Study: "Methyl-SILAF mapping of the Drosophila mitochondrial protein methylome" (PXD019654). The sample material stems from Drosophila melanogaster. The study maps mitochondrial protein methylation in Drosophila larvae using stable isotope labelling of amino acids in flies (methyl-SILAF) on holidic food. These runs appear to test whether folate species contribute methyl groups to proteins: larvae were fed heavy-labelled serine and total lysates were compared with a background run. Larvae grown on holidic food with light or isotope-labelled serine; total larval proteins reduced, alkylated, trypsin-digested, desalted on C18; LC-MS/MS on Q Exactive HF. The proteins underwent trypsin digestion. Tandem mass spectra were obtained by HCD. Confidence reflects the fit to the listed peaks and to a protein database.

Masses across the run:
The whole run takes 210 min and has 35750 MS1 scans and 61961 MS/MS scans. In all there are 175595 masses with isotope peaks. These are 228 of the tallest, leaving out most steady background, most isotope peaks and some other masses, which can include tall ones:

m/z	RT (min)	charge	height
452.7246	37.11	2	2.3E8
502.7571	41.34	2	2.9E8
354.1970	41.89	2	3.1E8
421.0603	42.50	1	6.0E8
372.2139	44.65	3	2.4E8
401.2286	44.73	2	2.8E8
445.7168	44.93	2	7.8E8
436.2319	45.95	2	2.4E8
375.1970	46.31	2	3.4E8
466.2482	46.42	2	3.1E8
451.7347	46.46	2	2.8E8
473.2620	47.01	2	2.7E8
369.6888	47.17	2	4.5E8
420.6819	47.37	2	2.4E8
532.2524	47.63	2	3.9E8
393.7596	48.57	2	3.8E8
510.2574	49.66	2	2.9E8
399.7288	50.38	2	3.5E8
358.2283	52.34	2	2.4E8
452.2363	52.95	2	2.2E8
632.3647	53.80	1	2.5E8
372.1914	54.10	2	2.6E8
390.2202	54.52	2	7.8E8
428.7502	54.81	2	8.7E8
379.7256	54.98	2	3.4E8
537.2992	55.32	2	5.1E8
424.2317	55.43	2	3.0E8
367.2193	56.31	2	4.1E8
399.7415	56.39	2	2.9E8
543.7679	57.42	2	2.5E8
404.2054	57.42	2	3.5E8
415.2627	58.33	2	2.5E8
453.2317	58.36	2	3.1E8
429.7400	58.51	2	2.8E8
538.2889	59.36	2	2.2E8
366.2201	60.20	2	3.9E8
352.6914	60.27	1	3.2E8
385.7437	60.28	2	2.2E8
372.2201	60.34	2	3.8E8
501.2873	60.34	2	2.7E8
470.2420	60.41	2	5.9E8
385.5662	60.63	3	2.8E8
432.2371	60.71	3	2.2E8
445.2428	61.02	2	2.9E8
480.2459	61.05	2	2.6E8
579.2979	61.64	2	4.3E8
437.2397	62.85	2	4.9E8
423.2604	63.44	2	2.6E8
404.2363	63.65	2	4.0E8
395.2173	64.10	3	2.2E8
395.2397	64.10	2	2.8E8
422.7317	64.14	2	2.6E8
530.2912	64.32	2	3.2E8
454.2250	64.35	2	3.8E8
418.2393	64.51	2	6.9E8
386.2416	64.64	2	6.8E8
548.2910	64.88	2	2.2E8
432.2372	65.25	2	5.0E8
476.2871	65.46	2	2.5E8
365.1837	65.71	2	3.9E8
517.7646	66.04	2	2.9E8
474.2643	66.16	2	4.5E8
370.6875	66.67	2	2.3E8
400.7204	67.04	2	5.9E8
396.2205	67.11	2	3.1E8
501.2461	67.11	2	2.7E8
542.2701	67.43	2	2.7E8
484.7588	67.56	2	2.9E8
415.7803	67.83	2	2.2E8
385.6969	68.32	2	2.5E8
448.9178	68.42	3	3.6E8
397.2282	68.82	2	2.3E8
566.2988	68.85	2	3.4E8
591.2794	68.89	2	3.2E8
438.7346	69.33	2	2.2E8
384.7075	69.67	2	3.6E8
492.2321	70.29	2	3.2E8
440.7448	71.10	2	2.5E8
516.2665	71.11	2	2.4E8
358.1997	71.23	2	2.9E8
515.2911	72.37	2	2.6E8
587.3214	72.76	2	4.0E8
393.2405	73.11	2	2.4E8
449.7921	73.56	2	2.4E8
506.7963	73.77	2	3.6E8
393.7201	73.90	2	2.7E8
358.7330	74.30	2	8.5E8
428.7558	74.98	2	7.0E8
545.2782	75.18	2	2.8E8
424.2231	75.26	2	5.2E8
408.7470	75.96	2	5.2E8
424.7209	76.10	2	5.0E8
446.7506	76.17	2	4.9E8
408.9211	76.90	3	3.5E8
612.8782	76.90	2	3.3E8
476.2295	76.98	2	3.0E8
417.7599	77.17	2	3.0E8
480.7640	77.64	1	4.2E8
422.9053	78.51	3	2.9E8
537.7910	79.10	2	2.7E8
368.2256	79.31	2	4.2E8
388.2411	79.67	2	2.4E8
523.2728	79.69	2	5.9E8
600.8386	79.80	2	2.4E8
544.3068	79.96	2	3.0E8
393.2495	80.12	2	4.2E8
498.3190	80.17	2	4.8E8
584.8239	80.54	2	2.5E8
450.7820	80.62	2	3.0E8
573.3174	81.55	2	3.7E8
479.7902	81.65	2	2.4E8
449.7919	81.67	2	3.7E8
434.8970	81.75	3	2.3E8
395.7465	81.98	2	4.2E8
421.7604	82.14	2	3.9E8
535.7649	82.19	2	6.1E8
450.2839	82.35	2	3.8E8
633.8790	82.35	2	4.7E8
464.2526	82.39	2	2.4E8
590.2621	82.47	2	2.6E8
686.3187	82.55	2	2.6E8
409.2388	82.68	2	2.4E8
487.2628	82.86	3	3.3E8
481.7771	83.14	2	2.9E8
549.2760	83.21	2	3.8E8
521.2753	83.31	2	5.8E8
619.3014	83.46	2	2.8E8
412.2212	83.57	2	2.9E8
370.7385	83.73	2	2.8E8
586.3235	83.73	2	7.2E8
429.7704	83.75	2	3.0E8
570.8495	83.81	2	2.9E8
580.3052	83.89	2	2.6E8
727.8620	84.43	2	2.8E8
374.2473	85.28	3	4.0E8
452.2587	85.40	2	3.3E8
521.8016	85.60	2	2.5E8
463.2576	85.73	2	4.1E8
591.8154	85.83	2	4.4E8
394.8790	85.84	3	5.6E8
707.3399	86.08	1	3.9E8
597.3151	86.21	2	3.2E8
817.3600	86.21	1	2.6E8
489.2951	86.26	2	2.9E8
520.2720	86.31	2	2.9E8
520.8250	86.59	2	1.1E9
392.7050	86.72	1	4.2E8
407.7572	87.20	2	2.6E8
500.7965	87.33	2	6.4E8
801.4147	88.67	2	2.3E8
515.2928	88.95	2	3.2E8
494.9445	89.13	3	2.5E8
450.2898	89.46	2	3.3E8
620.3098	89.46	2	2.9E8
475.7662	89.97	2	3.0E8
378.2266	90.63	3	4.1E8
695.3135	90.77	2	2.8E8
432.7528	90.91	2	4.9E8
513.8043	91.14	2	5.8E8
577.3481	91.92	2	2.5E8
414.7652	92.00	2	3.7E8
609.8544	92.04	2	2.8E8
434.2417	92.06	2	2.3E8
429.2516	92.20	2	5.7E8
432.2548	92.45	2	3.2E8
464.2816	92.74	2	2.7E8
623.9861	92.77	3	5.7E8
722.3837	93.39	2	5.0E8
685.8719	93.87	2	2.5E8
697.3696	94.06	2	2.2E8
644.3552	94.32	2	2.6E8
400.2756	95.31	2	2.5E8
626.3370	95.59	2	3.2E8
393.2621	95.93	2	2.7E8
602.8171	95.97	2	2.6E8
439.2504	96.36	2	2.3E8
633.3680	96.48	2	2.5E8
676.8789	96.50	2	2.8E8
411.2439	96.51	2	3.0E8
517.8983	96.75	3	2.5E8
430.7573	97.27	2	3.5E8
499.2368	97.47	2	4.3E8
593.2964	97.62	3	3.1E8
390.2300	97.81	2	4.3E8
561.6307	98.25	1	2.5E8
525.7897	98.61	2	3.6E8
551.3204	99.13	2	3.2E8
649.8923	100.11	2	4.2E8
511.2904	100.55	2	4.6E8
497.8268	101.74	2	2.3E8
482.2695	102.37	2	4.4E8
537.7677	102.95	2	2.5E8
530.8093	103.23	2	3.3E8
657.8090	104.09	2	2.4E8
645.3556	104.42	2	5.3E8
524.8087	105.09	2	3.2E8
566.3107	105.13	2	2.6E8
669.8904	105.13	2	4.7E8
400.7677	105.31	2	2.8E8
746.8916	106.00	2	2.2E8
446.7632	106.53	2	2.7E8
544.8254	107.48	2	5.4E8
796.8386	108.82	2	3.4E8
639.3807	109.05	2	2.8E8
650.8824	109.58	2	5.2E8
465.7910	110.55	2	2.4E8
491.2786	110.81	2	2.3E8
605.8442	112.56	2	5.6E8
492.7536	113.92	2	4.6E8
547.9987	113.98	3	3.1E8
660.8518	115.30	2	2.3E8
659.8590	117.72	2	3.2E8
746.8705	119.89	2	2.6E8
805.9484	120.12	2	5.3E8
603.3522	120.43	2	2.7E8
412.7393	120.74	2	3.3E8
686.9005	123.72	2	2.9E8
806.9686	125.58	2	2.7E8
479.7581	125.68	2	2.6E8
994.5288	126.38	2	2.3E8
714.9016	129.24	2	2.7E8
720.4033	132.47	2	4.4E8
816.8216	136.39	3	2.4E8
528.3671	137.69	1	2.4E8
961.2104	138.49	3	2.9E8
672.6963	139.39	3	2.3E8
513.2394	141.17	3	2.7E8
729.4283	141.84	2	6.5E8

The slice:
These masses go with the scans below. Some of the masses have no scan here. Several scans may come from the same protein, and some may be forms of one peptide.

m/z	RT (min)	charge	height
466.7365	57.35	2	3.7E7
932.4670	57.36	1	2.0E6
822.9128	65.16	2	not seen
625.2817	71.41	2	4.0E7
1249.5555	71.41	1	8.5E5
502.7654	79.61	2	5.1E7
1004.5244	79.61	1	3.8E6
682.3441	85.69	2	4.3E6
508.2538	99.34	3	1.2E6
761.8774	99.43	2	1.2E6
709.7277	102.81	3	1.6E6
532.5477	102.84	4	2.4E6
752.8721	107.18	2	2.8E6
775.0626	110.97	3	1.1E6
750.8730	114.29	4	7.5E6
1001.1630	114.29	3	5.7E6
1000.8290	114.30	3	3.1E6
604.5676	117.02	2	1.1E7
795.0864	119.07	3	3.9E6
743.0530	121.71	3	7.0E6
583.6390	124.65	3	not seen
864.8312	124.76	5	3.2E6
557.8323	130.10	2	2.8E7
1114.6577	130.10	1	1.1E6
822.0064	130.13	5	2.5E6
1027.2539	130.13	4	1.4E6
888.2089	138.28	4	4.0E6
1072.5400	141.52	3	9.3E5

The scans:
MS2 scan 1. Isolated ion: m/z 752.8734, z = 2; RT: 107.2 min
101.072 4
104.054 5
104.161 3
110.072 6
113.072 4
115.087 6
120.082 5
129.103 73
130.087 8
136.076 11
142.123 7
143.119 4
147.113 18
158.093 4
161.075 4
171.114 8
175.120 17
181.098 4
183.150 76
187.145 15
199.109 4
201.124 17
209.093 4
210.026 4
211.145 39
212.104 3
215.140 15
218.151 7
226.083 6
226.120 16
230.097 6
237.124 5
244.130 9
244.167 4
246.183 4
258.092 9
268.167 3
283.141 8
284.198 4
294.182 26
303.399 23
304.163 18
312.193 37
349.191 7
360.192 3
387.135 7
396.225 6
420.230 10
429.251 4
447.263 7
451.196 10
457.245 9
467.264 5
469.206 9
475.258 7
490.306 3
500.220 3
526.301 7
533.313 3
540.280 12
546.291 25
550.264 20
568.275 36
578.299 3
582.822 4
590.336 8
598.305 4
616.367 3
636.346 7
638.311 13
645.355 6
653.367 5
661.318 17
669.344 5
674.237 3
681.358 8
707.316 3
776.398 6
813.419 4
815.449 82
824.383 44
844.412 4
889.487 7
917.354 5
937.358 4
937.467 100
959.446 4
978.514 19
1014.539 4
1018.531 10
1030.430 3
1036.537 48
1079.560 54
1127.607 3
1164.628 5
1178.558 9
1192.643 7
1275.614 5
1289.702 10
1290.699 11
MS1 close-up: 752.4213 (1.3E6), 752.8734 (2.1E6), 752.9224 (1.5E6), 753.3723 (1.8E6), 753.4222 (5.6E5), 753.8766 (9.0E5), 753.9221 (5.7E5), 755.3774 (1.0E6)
Proposed sequence: AN[Ammonia-loss]GDKVLYDLEER
Confidence: 70%
Protein: Serine hydroxymethyltransferase (Shmt, Q9W457), if the peptide is right
Assigned peaks: 136.08 immonium Y | 158.09 y1-NH3 | 175.12 y1 | 226.08 b3 | 304.16 y2 | 451.20 b5-H2O | 469.21 b5 | 540.28 a6 | 546.29 y4 | 550.26 b6-H2O | 568.28 b6 | 582.82 y9²⁺ | 653.37 a7 | 661.32 y5 | 681.36 b7 | 824.38 y6 | 937.47 y7 | 959.45 b9 | 1018.53 y8-H2O | 1036.54 y8 | 1164.63 y9

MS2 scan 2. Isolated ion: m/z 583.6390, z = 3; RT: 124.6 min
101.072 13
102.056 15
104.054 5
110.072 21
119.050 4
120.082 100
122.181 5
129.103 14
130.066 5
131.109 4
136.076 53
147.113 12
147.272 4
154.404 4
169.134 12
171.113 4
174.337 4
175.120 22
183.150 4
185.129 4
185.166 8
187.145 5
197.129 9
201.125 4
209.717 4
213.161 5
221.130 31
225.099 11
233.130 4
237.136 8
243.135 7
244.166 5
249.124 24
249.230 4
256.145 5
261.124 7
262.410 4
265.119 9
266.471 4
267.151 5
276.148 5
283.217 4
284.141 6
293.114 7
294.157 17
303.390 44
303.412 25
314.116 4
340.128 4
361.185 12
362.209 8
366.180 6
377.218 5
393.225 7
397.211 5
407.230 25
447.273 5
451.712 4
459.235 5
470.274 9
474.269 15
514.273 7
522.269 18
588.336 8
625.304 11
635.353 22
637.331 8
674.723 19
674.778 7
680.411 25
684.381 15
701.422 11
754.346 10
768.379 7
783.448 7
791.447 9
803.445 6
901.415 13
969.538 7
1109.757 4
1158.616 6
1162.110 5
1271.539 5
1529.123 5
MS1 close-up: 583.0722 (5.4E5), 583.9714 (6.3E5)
Proposed sequence: KISATSIFFESMPYK
Confidence: 99%
Protein: Serine hydroxymethyltransferase (Shmt, Q9W457)
Assigned peaks: 102.06 immonium E | 104.05 immonium M | 120.08 immonium F | 129.10 y1-H2O | 136.08 immonium Y | 147.11 y1 | 261.12 y4-NH3²⁺ | 407.23 y3 | 588.34 b6 | 625.30 y5 | 701.42 b7 | 754.35 y6 | 901.42 y7

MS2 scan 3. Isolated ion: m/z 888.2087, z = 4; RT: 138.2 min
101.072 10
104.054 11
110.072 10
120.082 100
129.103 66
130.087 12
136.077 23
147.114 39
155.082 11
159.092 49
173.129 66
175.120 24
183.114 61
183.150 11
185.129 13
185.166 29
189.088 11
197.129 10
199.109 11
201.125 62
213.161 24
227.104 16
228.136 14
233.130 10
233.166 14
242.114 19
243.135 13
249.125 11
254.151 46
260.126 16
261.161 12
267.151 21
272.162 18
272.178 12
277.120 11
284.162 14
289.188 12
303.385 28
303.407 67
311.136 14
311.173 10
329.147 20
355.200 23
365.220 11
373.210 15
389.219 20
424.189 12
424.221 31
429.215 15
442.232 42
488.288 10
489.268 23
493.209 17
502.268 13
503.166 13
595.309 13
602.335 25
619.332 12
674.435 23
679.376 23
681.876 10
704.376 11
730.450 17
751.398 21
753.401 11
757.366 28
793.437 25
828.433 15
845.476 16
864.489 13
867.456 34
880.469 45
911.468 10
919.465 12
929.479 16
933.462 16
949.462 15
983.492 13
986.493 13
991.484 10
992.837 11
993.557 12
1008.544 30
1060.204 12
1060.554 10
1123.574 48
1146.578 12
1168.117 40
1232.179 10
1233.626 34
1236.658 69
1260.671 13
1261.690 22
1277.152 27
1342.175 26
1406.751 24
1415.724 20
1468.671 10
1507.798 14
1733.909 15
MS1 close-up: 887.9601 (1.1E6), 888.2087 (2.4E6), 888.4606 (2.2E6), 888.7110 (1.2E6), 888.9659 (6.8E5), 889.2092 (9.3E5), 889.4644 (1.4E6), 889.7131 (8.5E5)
Proposed sequence: ISATSIFFESMPYKVNPETGIIDYDKLAEAAK selected as M+1
Confidence: 99%
Protein: Serine hydroxymethyltransferase (Shmt, Q9W457)
Assigned peaks: 104.05 immonium M | 120.08 immonium F | 129.10 y1-H2O | 130.09 y1-NH3 | 136.08 immonium Y | 147.11 y1 | 173.13 a2 | 183.11 b2-H2O | 185.13 int(LA) | 189.09 int(TS) | 199.11 int(PE-CO) | 201.13 b2 | 227.10 int(PE) | 233.17 int(IF-CO) | 242.11 int(SAT-H2O) | 249.13 int(FE-CO) | 254.15 b3-H2O | 260.13 int(SAT) | 261.16 int(IF) | 272.16 b3 | 277.12 int(FE) | 289.19 y3 | 311.17 int(VNP) | 355.20 b4-H2O | 373.21 b4 | 389.22 int(PYK) | 424.19 int(FFE) | 442.23 b5-H2O | 488.29 int(PYKV) | 489.27 y5 | 602.34 int(PYKVN) | 730.45 y7 | 845.48 y8 | 867.46 b8 | 992.84 y26³⁺ | 1008.54 y9 | 1123.57 y10 | 1168.12 y21²⁺ | 1233.63 y22²⁺ | 1236.66 y11 | 1277.15 y23²⁺ | 1406.75 y13 | 1507.80 y14 | 1733.91 y16

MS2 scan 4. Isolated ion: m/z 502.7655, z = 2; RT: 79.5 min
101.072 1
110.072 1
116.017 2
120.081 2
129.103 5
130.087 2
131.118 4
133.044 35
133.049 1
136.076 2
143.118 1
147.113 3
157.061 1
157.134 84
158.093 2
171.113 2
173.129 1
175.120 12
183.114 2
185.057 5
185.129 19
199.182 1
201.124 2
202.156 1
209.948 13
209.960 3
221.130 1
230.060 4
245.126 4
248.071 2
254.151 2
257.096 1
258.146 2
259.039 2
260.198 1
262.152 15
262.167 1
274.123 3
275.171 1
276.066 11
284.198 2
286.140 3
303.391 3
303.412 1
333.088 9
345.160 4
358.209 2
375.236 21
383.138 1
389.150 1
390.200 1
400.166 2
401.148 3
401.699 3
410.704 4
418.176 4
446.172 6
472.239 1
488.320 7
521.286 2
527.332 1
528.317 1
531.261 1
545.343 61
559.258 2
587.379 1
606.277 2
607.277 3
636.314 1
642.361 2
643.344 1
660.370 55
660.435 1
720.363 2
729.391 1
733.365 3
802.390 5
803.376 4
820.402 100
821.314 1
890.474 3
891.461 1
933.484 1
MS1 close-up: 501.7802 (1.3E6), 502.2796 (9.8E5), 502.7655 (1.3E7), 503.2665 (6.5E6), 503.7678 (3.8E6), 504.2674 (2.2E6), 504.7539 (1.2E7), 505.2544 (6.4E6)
Proposed sequence: ALC[Carbamidomethyl]DGLISR
Confidence: 99%
Protein: Serine hydroxymethyltransferase (Shmt, Q9W457)
Assigned peaks: 133.04 immonium C(cam) | 143.12 int(GL-CO) | 157.13 a2 | 158.09 y1-NH3 | 171.11 int(GL) | 173.13 int(IS-CO) | 175.12 y1 | 183.11 int(IS-H2O) | 185.13 b2 | 201.12 int(IS) | 245.13 y2-NH3 | 248.07 int(C[Carbamidomethyl]D-CO) | 262.15 y2 | 274.12 int(LC[Carbamidomethyl]) | 276.07 int(C[Carbamidomethyl]D) | 284.20 int(GLI) | 286.14 int(DGL) | 333.09 int(C[Carbamidomethyl]DG) | 345.16 b3 | 358.21 y3-NH3 | 375.24 y3 | 389.15 int(LC[Carbamidomethyl]D) | 401.70 y7-H2O²⁺ | 410.70 y7²⁺ | 446.17 int(LC[Carbamidomethyl]DG) | 488.32 y4 | 527.33 y5-H2O | 528.32 y5-NH3 | 545.34 y5 | 642.36 y6-H2O | 643.34 y6-NH3 | 660.37 y6 | 802.39 y7-H2O | 803.38 y7-NH3 | 820.40 y7 | 933.48 y8

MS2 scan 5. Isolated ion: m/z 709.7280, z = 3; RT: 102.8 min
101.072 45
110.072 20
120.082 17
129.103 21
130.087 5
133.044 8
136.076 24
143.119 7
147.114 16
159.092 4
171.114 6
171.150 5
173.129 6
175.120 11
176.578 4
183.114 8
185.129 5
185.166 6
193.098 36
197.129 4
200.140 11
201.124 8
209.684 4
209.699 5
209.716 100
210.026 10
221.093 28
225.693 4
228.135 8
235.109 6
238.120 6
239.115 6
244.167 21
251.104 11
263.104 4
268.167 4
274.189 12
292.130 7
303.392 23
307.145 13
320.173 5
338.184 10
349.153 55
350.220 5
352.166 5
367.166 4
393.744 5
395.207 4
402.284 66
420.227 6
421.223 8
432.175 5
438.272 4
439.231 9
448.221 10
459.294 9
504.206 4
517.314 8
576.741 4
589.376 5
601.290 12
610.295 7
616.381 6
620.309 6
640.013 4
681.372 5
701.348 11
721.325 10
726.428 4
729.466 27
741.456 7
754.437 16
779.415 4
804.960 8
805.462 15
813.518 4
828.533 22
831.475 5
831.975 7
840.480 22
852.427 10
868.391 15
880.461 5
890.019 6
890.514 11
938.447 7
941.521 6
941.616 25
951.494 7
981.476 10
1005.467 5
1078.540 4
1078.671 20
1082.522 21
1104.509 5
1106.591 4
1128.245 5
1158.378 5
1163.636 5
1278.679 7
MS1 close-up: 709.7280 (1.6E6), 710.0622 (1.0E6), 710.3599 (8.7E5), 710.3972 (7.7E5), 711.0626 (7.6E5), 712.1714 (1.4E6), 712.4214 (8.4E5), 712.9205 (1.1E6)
Proposed sequence: GYQVATGGTDVHLVLVDVRK
Confidence: 99%
Protein: Serine hydroxymethyltransferase (Shmt, Q9W457)
Assigned peaks: 101.07 immonium Q | 110.07 immonium H | 129.10 y1-H2O | 130.09 y1-NH3 | 136.08 immonium Y | 147.11 y1 | 193.10 a2 | 221.09 b2 | 349.15 b3 | 350.22 int(VHL) | 352.17 int(DVH) | 402.28 y3 | 420.23 a4 | 448.22 b4 | 517.31 y4 | 589.38 y10²⁺ | 616.38 y5 | 620.31 b6 | 729.47 y6 | 754.44 y14²⁺ | 804.96 y15²⁺ | 805.46 y15²⁺ isotope | 828.53 y7 | 831.48 y16-H2O²⁺ | 831.98 y16-H2O²⁺ isotope | 840.48 y16²⁺ | 890.02 y17²⁺ | 890.51 y17²⁺ isotope | 941.62 y8 | 1078.67 y9

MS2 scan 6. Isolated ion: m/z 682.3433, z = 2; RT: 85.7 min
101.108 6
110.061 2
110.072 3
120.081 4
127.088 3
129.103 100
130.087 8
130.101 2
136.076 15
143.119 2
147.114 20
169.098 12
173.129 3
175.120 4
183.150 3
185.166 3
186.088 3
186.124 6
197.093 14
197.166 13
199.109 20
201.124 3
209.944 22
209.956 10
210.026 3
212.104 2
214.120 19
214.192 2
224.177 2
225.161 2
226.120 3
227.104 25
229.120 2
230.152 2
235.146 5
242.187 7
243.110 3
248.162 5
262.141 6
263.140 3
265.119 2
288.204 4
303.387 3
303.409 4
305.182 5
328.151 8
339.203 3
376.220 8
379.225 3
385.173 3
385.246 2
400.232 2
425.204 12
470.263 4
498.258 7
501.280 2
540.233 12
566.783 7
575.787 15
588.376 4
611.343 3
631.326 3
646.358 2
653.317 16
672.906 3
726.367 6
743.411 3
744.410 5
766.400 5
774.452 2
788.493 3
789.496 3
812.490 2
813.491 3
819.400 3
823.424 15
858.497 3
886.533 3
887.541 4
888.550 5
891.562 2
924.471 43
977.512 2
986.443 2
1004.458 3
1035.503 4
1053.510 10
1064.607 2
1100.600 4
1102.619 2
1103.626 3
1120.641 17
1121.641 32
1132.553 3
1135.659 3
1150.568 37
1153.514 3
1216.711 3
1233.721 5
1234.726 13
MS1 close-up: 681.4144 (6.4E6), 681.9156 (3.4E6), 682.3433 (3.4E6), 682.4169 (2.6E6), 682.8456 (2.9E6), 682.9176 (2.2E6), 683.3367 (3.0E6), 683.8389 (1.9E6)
Proposed sequence: VNPETGIIDYDK
Confidence: 99%
Protein: Serine hydroxymethyltransferase (Shmt, Q9W457)
Assigned peaks: 101.11 immonium K | 129.10 y1-H2O | 130.09 y1-NH3 | 136.08 immonium Y | 147.11 y1 | 186.12 a2 | 197.09 b2-NH3 | 214.12 b2 | 262.14 y2 | 328.15 int(PET) | 385.17 int(PETG) | 385.25 int(TGII) | 425.20 y3 | 498.26 int(PETGI) | 540.23 y4 | 566.78 y10-H2O²⁺ | 575.79 y10²⁺ | 611.34 int(PETGII) | 653.32 y5 | 766.40 y6 | 823.42 y7 | 924.47 y8 | 1035.50 y9-H2O | 1053.51 y9 | 1132.55 y10-H2O | 1150.57 y10

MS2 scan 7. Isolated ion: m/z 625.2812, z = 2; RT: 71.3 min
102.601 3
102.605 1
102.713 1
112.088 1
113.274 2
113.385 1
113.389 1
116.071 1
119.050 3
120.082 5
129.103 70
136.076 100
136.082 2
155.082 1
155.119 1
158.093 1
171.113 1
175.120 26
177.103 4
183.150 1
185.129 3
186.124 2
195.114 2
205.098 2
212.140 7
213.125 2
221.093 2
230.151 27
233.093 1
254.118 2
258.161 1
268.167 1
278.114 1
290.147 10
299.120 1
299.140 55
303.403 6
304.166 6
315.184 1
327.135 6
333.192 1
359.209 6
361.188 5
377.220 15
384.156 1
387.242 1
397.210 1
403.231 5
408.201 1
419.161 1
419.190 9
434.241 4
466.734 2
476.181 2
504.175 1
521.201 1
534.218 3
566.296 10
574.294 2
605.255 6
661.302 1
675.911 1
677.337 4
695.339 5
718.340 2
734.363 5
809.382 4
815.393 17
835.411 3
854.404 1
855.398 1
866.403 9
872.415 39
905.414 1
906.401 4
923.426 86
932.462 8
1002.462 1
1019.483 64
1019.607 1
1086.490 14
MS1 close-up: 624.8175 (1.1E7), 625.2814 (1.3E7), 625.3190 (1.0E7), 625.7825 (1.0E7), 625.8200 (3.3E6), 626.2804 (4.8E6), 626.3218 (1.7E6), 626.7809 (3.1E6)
Proposed sequence: YYGGNEYIDR
Confidence: 99%
Protein: Serine hydroxymethyltransferase (Shmt, Q9W457)
Assigned peaks: 112.09 immonium R-NH3 | 136.08 immonium Y | 158.09 y1-NH3 | 175.12 y1 | 221.09 int(YG) | 278.11 int(YGG) | 290.15 y2 | 299.14 a2 | 327.14 b2 | 384.16 b3 | 403.23 y3 | 566.30 y4 | 695.34 y5 | 809.38 y6 | 866.40 y7 | 905.41 y8-H2O | 906.40 y8-NH3 | 923.43 y8 | 1086.49 y9

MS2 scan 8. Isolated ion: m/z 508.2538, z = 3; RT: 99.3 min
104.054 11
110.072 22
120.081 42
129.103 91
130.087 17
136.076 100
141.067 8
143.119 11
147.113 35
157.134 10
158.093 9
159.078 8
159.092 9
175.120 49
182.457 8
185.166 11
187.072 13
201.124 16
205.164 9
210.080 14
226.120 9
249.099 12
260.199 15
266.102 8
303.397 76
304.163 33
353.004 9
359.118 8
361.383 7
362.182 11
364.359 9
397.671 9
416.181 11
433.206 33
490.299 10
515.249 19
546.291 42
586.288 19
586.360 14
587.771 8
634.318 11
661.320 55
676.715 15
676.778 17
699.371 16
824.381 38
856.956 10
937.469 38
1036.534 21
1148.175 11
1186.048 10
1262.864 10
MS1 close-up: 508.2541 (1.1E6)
Proposed sequence: AN[Deamidated]GDKVLYDLEER
Confidence: 98%
Protein: Serine hydroxymethyltransferase (Shmt, Q9W457)
Assigned peaks: 136.08 immonium Y | 158.09 y1-NH3 | 159.08 a2 | 175.12 y1 | 187.07 b2 | 304.16 y2 | 359.12 b4 | 416.18 y3-NH3 | 433.21 y3 | 546.29 y4 | 586.29 b6 | 661.32 y5 | 699.37 b7 | 824.38 y6 | 937.47 y7 | 1036.53 y8

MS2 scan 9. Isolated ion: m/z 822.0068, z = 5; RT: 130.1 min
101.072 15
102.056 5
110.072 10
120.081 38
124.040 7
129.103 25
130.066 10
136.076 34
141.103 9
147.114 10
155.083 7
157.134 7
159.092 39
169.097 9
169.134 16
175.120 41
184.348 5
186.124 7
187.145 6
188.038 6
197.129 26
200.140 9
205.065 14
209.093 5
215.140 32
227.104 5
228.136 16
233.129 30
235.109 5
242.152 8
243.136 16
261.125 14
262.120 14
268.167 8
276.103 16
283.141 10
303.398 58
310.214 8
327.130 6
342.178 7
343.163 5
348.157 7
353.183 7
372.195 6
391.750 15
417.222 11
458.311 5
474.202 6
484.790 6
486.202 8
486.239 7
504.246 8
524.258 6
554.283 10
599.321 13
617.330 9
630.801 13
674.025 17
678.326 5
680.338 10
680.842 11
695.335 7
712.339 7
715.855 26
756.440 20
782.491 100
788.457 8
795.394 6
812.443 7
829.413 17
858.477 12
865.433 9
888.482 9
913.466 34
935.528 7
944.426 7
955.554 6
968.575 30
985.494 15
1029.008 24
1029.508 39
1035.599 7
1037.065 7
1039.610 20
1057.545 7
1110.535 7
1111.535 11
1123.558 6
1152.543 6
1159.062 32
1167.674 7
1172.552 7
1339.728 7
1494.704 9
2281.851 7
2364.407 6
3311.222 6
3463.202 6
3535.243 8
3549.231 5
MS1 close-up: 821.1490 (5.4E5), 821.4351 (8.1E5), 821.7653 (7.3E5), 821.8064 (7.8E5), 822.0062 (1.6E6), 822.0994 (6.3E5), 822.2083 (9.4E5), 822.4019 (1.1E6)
Proposed sequence: ELFNLDDEKWGVNVQPYSGSPANLAVYTGVC[Carbamidomethyl]RPHDR selected as M+2
Confidence: 85%
Protein: Serine hydroxymethyltransferase (Shmt, Q9W457)
Assigned peaks: 101.07 immonium Q | 102.06 a1 | 110.07 immonium H | 120.08 immonium F | 136.08 immonium Y | 159.09 immonium W | 175.12 y1 | 215.14 a2 | 243.14 b2 | 283.14 int(PAN) | 342.18 int(NVQ) | 343.16 int(NLD) | 348.16 int(PYS) | 372.20 b3-H2O | 486.24 b4-H2O | 504.25 b4 | 524.26 y4 | 599.32 b5-H2O | 617.33 b5 | 630.80 y10²⁺ | 680.34 y11²⁺ | 680.84 y11²⁺ isotope | 715.86 y12²⁺ | 829.41 y14²⁺ | 913.47 y16²⁺ | 985.49 y18²⁺ | 1029.01 y19²⁺ | 1029.51 y19²⁺ isotope | 1110.54 y20²⁺ | 1159.06 y21²⁺

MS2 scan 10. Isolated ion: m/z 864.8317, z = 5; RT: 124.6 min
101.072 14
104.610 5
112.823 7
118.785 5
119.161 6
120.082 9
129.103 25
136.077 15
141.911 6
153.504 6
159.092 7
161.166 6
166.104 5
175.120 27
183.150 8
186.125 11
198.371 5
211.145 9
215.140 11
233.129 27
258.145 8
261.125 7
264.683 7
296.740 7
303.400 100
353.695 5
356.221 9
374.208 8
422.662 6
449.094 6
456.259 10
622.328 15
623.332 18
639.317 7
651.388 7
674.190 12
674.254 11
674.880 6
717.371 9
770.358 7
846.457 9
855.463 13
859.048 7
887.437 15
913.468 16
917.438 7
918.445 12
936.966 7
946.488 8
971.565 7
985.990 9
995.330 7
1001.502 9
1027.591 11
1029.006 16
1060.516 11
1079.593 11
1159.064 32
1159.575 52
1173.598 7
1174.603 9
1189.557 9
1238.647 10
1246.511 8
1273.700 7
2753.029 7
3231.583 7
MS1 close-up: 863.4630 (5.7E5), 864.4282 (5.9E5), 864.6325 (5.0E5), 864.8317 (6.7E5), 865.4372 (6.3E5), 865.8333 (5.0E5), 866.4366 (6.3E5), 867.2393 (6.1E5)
Proposed sequence: GRELFNLDDEKWGVNVQPYSGSPANLAVYTGVC[Carbamidomethyl]RPHDR selected as M+3
Confidence: 85%
Protein: Serine hydroxymethyltransferase (Shmt, Q9W457)
Assigned peaks: 101.07 immonium Q | 120.08 immonium F | 136.08 immonium Y | 159.09 immonium W | 175.12 y1 | 258.15 int(TGV) | 456.26 b4 | 717.37 b6 | 887.44 b15²⁺ | 913.47 y16²⁺ | 936.97 b16²⁺ | 1029.01 y19²⁺ | 1060.52 b9 | 1159.06 y21²⁺ | 1159.58 y21²⁺ isotope | 1189.56 b10

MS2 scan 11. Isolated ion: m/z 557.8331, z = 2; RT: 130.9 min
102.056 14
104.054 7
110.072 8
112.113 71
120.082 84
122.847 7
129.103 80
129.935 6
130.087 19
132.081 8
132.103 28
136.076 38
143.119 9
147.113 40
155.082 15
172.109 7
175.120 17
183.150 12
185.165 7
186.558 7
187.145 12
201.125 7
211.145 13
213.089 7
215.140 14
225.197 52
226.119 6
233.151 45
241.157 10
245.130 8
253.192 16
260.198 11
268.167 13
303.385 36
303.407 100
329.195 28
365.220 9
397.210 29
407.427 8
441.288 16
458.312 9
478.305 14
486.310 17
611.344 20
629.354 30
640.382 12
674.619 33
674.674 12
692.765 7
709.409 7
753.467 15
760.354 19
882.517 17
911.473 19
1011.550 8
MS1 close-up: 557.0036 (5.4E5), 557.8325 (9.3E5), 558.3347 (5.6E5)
Proposed sequence: KFPLPGLETL
Confidence: 99%
Protein: Serine hydroxymethyltransferase (Shmt, Q9W457)
Assigned peaks: 102.06 immonium E | 120.08 immonium F | 132.10 y1 | 215.14 y2-H2O | 233.15 y2 | 268.17 int(LPG) | 365.22 int(PLPG) | 397.21 int(PGLE) | 458.31 a4 | 478.31 int(PLPGL) | 486.31 b4 | 611.34 y6-H2O | 629.35 y6 | 640.38 b6 | 753.47 b7 | 882.52 b8

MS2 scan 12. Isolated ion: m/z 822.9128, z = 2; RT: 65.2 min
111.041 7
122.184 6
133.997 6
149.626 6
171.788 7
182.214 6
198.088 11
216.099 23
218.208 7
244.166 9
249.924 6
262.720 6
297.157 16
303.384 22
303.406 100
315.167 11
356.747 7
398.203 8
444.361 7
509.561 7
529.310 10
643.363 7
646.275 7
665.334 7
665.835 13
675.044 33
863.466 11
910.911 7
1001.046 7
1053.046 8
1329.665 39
Proposed sequence: NTVPGDKSAMNPSGIR selected as M+1
Confidence: 90%
Protein: Serine hydroxymethyltransferase (Shmt, Q9W457)
Assigned peaks: 198.09 b2-H2O | 216.10 b2 | 297.16 b3-H2O | 315.17 b3 | 398.20 int(PGDK) | 529.31 y5 | 665.33 y13²⁺ | 665.84 y13²⁺ isotope | 1329.67 y13

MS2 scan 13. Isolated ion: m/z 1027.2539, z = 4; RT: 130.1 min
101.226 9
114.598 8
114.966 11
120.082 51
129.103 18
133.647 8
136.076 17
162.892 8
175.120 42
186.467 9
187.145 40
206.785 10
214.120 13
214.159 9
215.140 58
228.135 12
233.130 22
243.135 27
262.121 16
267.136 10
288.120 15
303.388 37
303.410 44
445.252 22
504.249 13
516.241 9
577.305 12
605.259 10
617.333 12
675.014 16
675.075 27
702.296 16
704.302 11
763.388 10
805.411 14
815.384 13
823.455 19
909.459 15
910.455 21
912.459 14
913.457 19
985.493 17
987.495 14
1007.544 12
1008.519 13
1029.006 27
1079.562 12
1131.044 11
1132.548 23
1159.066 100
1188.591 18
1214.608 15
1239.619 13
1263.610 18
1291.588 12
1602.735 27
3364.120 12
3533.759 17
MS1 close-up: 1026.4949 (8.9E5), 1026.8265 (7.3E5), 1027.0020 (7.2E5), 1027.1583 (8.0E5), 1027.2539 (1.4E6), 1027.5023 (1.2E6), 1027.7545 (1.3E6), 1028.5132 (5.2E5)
Proposed sequence: ELFNLDDEKWGVNVQPYSGSPANLAVYTGVC[Carbamidomethyl]RPHDR selected as M+2
Confidence: 55%
Protein: Serine hydroxymethyltransferase (Shmt, Q9W457), if the peptide is right
Assigned peaks: 120.08 immonium F | 136.08 immonium Y | 175.12 y1 | 215.14 a2 | 243.14 b2 | 504.25 b4 | 617.33 b5 | 763.39 y13-H2O²⁺ | 913.46 y16²⁺ | 985.49 y18²⁺ | 1029.01 y19²⁺ | 1131.04 b20-H2O²⁺ | 1159.07 y21²⁺

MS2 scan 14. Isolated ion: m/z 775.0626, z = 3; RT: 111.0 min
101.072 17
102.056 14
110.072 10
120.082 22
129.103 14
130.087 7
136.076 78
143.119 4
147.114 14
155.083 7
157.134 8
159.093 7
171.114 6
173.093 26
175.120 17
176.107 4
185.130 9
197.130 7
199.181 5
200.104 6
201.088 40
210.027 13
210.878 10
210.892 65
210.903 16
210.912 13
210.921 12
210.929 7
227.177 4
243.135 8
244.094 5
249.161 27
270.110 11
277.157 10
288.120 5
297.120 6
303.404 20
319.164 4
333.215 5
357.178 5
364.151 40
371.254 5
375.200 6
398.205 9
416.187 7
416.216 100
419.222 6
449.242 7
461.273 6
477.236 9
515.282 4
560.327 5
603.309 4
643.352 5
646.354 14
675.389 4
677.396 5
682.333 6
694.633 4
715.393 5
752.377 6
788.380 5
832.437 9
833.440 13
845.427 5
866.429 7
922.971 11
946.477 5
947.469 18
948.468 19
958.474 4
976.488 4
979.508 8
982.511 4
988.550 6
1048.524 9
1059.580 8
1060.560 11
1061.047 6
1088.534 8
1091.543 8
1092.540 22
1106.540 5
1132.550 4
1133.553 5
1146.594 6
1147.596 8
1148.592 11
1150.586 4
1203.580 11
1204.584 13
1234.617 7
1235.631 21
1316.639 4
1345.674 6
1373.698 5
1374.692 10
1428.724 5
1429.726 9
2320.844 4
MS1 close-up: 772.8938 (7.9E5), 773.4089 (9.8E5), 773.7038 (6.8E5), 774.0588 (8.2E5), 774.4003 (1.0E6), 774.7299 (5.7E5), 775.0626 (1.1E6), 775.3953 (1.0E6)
Proposed sequence: AEYILEEVGIAC[Carbamidomethyl]NKNTVPGDK selected as M+3
Confidence: 95%
Protein: Serine hydroxymethyltransferase (Shmt, Q9W457)
Assigned peaks: 102.06 immonium E | 129.10 y1-H2O | 130.09 y1-NH3 | 136.08 immonium Y | 147.11 y1 | 173.09 a2 | 201.09 b2 | 270.11 int(PGD) | 319.16 y3 | 357.18 y7-NH3²⁺ | 364.15 b3 | 398.21 y4-H2O | 416.22 y4 | 449.24 a4 | 477.24 b4 | 515.28 y5 | 947.47 b8 | 948.47 b8 isotope | 1132.55 y10 | 1133.55 y10 isotope | 1203.58 y11 | 1204.58 y11 isotope | 1373.70 y13 | 1374.69 y13 isotope

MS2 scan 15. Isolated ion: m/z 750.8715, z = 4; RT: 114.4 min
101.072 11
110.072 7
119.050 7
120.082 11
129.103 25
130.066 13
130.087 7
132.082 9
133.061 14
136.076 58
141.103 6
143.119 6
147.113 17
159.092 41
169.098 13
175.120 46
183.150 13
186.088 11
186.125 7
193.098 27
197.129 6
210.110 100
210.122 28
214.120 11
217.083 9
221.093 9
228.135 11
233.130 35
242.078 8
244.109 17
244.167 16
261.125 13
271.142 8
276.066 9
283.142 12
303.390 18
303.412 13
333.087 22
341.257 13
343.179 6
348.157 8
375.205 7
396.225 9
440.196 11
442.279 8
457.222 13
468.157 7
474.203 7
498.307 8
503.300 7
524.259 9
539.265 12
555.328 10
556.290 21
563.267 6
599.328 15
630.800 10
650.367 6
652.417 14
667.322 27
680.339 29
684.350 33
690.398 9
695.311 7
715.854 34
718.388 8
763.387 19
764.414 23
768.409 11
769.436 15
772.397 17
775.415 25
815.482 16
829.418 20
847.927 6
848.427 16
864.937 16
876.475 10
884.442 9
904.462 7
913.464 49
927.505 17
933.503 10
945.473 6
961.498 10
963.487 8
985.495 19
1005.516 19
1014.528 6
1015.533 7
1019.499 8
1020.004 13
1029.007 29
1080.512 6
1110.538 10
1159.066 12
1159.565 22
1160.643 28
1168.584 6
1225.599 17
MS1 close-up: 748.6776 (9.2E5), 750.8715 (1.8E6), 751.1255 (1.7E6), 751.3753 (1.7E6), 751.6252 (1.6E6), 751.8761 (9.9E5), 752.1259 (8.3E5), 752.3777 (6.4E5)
Proposed sequence: WGVNVQPYSGSPANLAVYTGVC[Carbamidomethyl]RPHDR
Confidence: 99%
Protein: Serine hydroxymethyltransferase (Shmt, Q9W457)
Assigned peaks: 101.07 immonium Q | 110.07 immonium H | 136.08 immonium Y | 159.09 immonium W | 175.12 y1 | 244.11 b2 | 271.14 int(GVN) | 283.14 int(PAN) | 343.18 b3 | 348.16 int(PYS) | 396.23 int(PANL) | 440.20 b4-NH3 | 457.22 b4 | 524.26 y4 | 539.27 b5-NH3 | 556.29 b5 | 630.80 y10²⁺ | 667.32 b6-NH3 | 680.34 y11²⁺ | 684.35 b6 | 715.85 y12²⁺ | 763.39 b7-H2O | 772.40 y13²⁺ | 829.42 y14²⁺ | 864.94 y15²⁺ | 904.46 y16-H2O²⁺ | 913.46 y16²⁺ | 985.50 y18²⁺ | 1020.00 y19-H2O²⁺ | 1029.01 y19²⁺ | 1080.51 y9-NH3 | 1110.54 y20²⁺ | 1159.07 y21²⁺ | 1159.57 y21²⁺ isotope
Probable second peptide in the scan: DC[Carbamidomethyl]GYEISLGMMPK (2+), giving 147.11 y1 | 244.17 y2 | 276.07 b2 | 333.09 b3 | 375.21 y3 | 563.27 y5 | 876.48 y8 | 1005.52 y9 | 1168.58 y10 | 1225.60 y11

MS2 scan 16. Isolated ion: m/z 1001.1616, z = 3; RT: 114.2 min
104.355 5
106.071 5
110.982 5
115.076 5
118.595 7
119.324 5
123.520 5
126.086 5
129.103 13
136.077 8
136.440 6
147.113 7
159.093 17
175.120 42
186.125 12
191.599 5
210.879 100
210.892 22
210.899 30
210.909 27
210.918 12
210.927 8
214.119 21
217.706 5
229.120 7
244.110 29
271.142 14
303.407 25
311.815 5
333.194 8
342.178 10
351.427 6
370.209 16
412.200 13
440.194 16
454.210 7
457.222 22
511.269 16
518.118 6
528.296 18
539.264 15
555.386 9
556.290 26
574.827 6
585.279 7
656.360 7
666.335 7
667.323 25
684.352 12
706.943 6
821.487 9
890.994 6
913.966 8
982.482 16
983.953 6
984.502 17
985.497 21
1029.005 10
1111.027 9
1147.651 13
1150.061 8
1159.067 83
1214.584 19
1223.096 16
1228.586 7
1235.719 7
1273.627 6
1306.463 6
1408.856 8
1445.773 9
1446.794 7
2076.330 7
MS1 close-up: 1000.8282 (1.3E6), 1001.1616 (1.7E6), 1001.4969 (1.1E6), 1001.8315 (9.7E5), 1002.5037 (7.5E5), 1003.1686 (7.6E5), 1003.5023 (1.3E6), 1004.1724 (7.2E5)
Proposed sequence: WGVNVQPYSGSPANLAVYTGVC[Carbamidomethyl]RPHDR selected as M+1
Confidence: 90%
Protein: Serine hydroxymethyltransferase (Shmt, Q9W457)
Assigned peaks: 136.08 immonium Y | 159.09 immonium W | 175.12 y1 | 244.11 b2 | 271.14 int(GVN) | 342.18 int(NVQ) | 370.21 int(GVNV) | 440.19 b4-NH3 | 457.22 b4 | 528.30 a5 | 539.26 b5-NH3 | 556.29 b5 | 656.36 a6 | 666.34 b6-H2O | 667.32 b6-NH3 | 684.35 b6 | 985.50 y18²⁺ | 1029.01 y19²⁺ | 1150.06 y21-H2O²⁺ | 1159.07 y21²⁺ | 1214.58 y22-NH3²⁺ | 1223.10 y22²⁺

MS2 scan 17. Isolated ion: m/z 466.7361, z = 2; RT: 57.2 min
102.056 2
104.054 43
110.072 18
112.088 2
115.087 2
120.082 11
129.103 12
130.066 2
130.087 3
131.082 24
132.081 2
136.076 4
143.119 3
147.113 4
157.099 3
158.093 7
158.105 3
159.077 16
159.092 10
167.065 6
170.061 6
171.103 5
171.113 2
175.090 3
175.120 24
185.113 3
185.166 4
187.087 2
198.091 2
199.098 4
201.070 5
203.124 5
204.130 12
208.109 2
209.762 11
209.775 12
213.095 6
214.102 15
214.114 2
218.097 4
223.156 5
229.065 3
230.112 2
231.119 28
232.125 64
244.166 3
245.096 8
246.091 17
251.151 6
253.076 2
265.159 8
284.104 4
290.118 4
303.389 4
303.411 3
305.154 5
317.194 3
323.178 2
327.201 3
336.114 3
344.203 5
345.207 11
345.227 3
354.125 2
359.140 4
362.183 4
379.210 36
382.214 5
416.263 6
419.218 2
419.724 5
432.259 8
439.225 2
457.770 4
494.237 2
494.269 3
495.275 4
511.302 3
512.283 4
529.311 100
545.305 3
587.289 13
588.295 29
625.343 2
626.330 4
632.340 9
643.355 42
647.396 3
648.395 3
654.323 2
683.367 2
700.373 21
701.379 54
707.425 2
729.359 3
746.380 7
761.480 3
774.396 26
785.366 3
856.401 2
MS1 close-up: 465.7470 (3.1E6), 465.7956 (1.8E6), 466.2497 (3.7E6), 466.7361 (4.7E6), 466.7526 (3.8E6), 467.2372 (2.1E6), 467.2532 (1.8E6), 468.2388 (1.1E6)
Proposed sequence: SAMNPSGIR
Confidence: 99%
Protein: Serine hydroxymethyltransferase (Shmt, Q9W457)
Assigned peaks: 104.05 immonium M | 112.09 immonium R-NH3 | 131.08 a2 | 158.09 y1-NH3 | 159.08 b2 | 175.12 y1 | 265.16 y5²⁺ | 290.12 b3 | 345.23 y3 | 432.26 y4 | 511.30 y5-H2O | 512.28 y5-NH3 | 529.31 y5 | 625.34 y6-H2O | 626.33 y6-NH3 | 643.36 y6 | 774.40 y7

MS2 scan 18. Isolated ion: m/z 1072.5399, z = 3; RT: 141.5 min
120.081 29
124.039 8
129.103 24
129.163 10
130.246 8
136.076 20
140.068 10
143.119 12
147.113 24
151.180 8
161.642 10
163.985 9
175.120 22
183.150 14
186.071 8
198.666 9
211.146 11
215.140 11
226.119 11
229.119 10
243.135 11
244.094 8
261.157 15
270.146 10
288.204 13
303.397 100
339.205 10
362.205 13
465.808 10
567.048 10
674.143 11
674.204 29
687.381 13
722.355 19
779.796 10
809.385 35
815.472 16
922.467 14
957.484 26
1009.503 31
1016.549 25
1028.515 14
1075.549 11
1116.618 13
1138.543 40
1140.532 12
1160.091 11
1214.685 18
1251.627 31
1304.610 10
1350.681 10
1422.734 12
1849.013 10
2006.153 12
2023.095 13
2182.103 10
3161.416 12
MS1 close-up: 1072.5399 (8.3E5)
Proposed sequence: QREGLEMIASENFTSVAVLESLSSC[Carbamidomethyl]LTNK selected as M+2
Confidence: 85%
Protein: Serine hydroxymethyltransferase (Shmt, Q9W457)
Assigned peaks: 120.08 immonium F | 129.10 y1-H2O | 147.11 y1 | 261.16 y2 | 362.21 y3 | 722.36 y6 | 809.39 y7 | 922.47 y8 | 957.48 b8 | 1009.50 y9 | 1028.52 b9 | 1138.54 y10 | 1251.63 y11

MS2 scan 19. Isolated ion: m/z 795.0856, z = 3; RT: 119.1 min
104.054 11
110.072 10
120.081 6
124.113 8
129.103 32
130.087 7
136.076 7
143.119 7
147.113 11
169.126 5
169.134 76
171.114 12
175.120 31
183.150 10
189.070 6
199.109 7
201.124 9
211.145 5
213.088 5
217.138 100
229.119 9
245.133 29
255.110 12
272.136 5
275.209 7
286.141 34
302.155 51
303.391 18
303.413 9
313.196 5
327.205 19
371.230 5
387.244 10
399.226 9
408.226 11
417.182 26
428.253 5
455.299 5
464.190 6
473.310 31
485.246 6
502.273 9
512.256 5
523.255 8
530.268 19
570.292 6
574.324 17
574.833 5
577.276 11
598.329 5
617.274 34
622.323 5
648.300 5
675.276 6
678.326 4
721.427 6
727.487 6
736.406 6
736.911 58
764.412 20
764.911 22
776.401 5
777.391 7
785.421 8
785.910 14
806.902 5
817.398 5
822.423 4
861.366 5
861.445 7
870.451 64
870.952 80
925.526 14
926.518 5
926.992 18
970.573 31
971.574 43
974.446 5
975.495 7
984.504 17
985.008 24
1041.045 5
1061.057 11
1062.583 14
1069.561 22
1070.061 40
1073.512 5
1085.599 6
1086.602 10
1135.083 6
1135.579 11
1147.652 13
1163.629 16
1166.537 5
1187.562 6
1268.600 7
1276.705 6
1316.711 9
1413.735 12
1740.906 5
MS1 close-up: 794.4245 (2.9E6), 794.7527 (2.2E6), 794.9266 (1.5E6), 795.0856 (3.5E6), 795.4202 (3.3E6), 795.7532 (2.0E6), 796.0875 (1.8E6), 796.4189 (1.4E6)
Proposed sequence: IMGLDLPDGGHLTHGFFTPTKK selected as M+1
Confidence: 99%
Protein: Serine hydroxymethyltransferase (Shmt, Q9W457)
Assigned peaks: 104.05 immonium M | 110.07 immonium H | 120.08 immonium F | 129.10 y1-H2O | 130.09 y1-NH3 | 147.11 y1 | 217.14 a2 | 245.13 b2 | 275.21 y2 | 286.14 int(GLD) | 302.16 b3 | 327.21 int(PTK) | 399.23 int(GLDL) | 417.18 int(MGLD) | 428.25 int(TPTK) | 455.30 y4-H2O | 464.19 int(PDGGH) | 473.31 y4 | 502.27 a5 | 512.26 b5-H2O | 530.27 b5 | 577.28 int(PDGGHL) | 721.43 y6 | 764.41 y14²⁺ | 764.91 y14²⁺ isotope | 861.45 y16-H2O²⁺ | 870.45 y16²⁺ | 870.95 y16²⁺ isotope | 925.53 y8 | 926.99 y17²⁺ | 975.50 y18-H2O²⁺ | 984.50 y18²⁺ | 985.01 y18²⁺ isotope | 1041.05 y19²⁺ | 1061.06 y20-NH3²⁺ | 1062.58 y9 | 1069.56 y20²⁺ | 1070.06 y20²⁺ isotope | 1135.08 y21²⁺ | 1135.58 y21²⁺ isotope | 1163.63 y10 | 1276.71 y11

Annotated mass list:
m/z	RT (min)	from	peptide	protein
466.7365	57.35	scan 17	SAMNPSGIR	Shmt
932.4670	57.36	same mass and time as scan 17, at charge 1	SAMNPSGIR	Shmt
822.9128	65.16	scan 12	NTVPGDKSAMNPSGIR selected as M+1	Shmt
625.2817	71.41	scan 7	YYGGNEYIDR	Shmt
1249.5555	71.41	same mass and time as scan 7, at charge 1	YYGGNEYIDR	Shmt
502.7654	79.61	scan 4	ALC[Carbamidomethyl]DGLISR	Shmt
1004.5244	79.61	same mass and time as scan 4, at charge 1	ALC[Carbamidomethyl]DGLISR	Shmt
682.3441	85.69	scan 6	VNPETGIIDYDK	Shmt
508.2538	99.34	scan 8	AN[Deamidated]GDKVLYDLEER	Shmt
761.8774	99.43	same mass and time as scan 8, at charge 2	AN[Deamidated]GDKVLYDLEER	Shmt
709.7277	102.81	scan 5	GYQVATGGTDVHLVLVDVRK	Shmt
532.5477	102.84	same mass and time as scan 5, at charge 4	GYQVATGGTDVHLVLVDVRK	Shmt
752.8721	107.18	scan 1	AN[Ammonia-loss]GDKVLYDLEER (uncertain)	Shmt, if the peptide is right
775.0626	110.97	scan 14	AEYILEEVGIAC[Carbamidomethyl]NKNTVPGDK selected as M+3	Shmt
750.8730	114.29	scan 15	WGVNVQPYSGSPANLAVYTGVC[Carbamidomethyl]RPHDR	Shmt
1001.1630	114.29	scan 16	WGVNVQPYSGSPANLAVYTGVC[Carbamidomethyl]RPHDR selected as M+1	Shmt
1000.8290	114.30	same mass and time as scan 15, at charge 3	WGVNVQPYSGSPANLAVYTGVC[Carbamidomethyl]RPHDR	Shmt
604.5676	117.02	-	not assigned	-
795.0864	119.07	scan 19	IMGLDLPDGGHLTHGFFTPTKK selected as M+1	Shmt
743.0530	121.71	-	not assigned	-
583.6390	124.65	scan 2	KISATSIFFESMPYK	Shmt
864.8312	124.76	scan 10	GRELFNLDDEKWGVNVQPYSGSPANLAVYTGVC[Carbamidomethyl]RPHDR selected as M+3	Shmt
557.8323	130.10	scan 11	KFPLPGLETL	Shmt
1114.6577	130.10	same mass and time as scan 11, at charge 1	KFPLPGLETL	Shmt
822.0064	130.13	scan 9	ELFNLDDEKWGVNVQPYSGSPANLAVYTGVC[Carbamidomethyl]RPHDR selected as M+2	Shmt
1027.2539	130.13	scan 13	ELFNLDDEKWGVNVQPYSGSPANLAVYTGVC[Carbamidomethyl]RPHDR selected as M+2 (uncertain)	Shmt, if the peptide is right
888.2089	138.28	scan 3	ISATSIFFESMPYKVNPETGIIDYDKLAEAAK selected as M+1	Shmt
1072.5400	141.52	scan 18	QREGLEMIASENFTSVAVLESLSSC[Carbamidomethyl]LTNK selected as M+2	Shmt

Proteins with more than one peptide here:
- Scans 2, 3, 4, 5, 6, 7, 8, 9, 10, 11, 12, 14, 15, 16, 17, 18 and 19: 16 peptides of Serine hydroxymethyltransferase (Shmt, Q9W457). These scans cover residues 99-127, 137-146, 155-246, 333-345, 391-419, 427-456 and 528-537 of its 537 residues. Scans 1 and 13 may belong here too.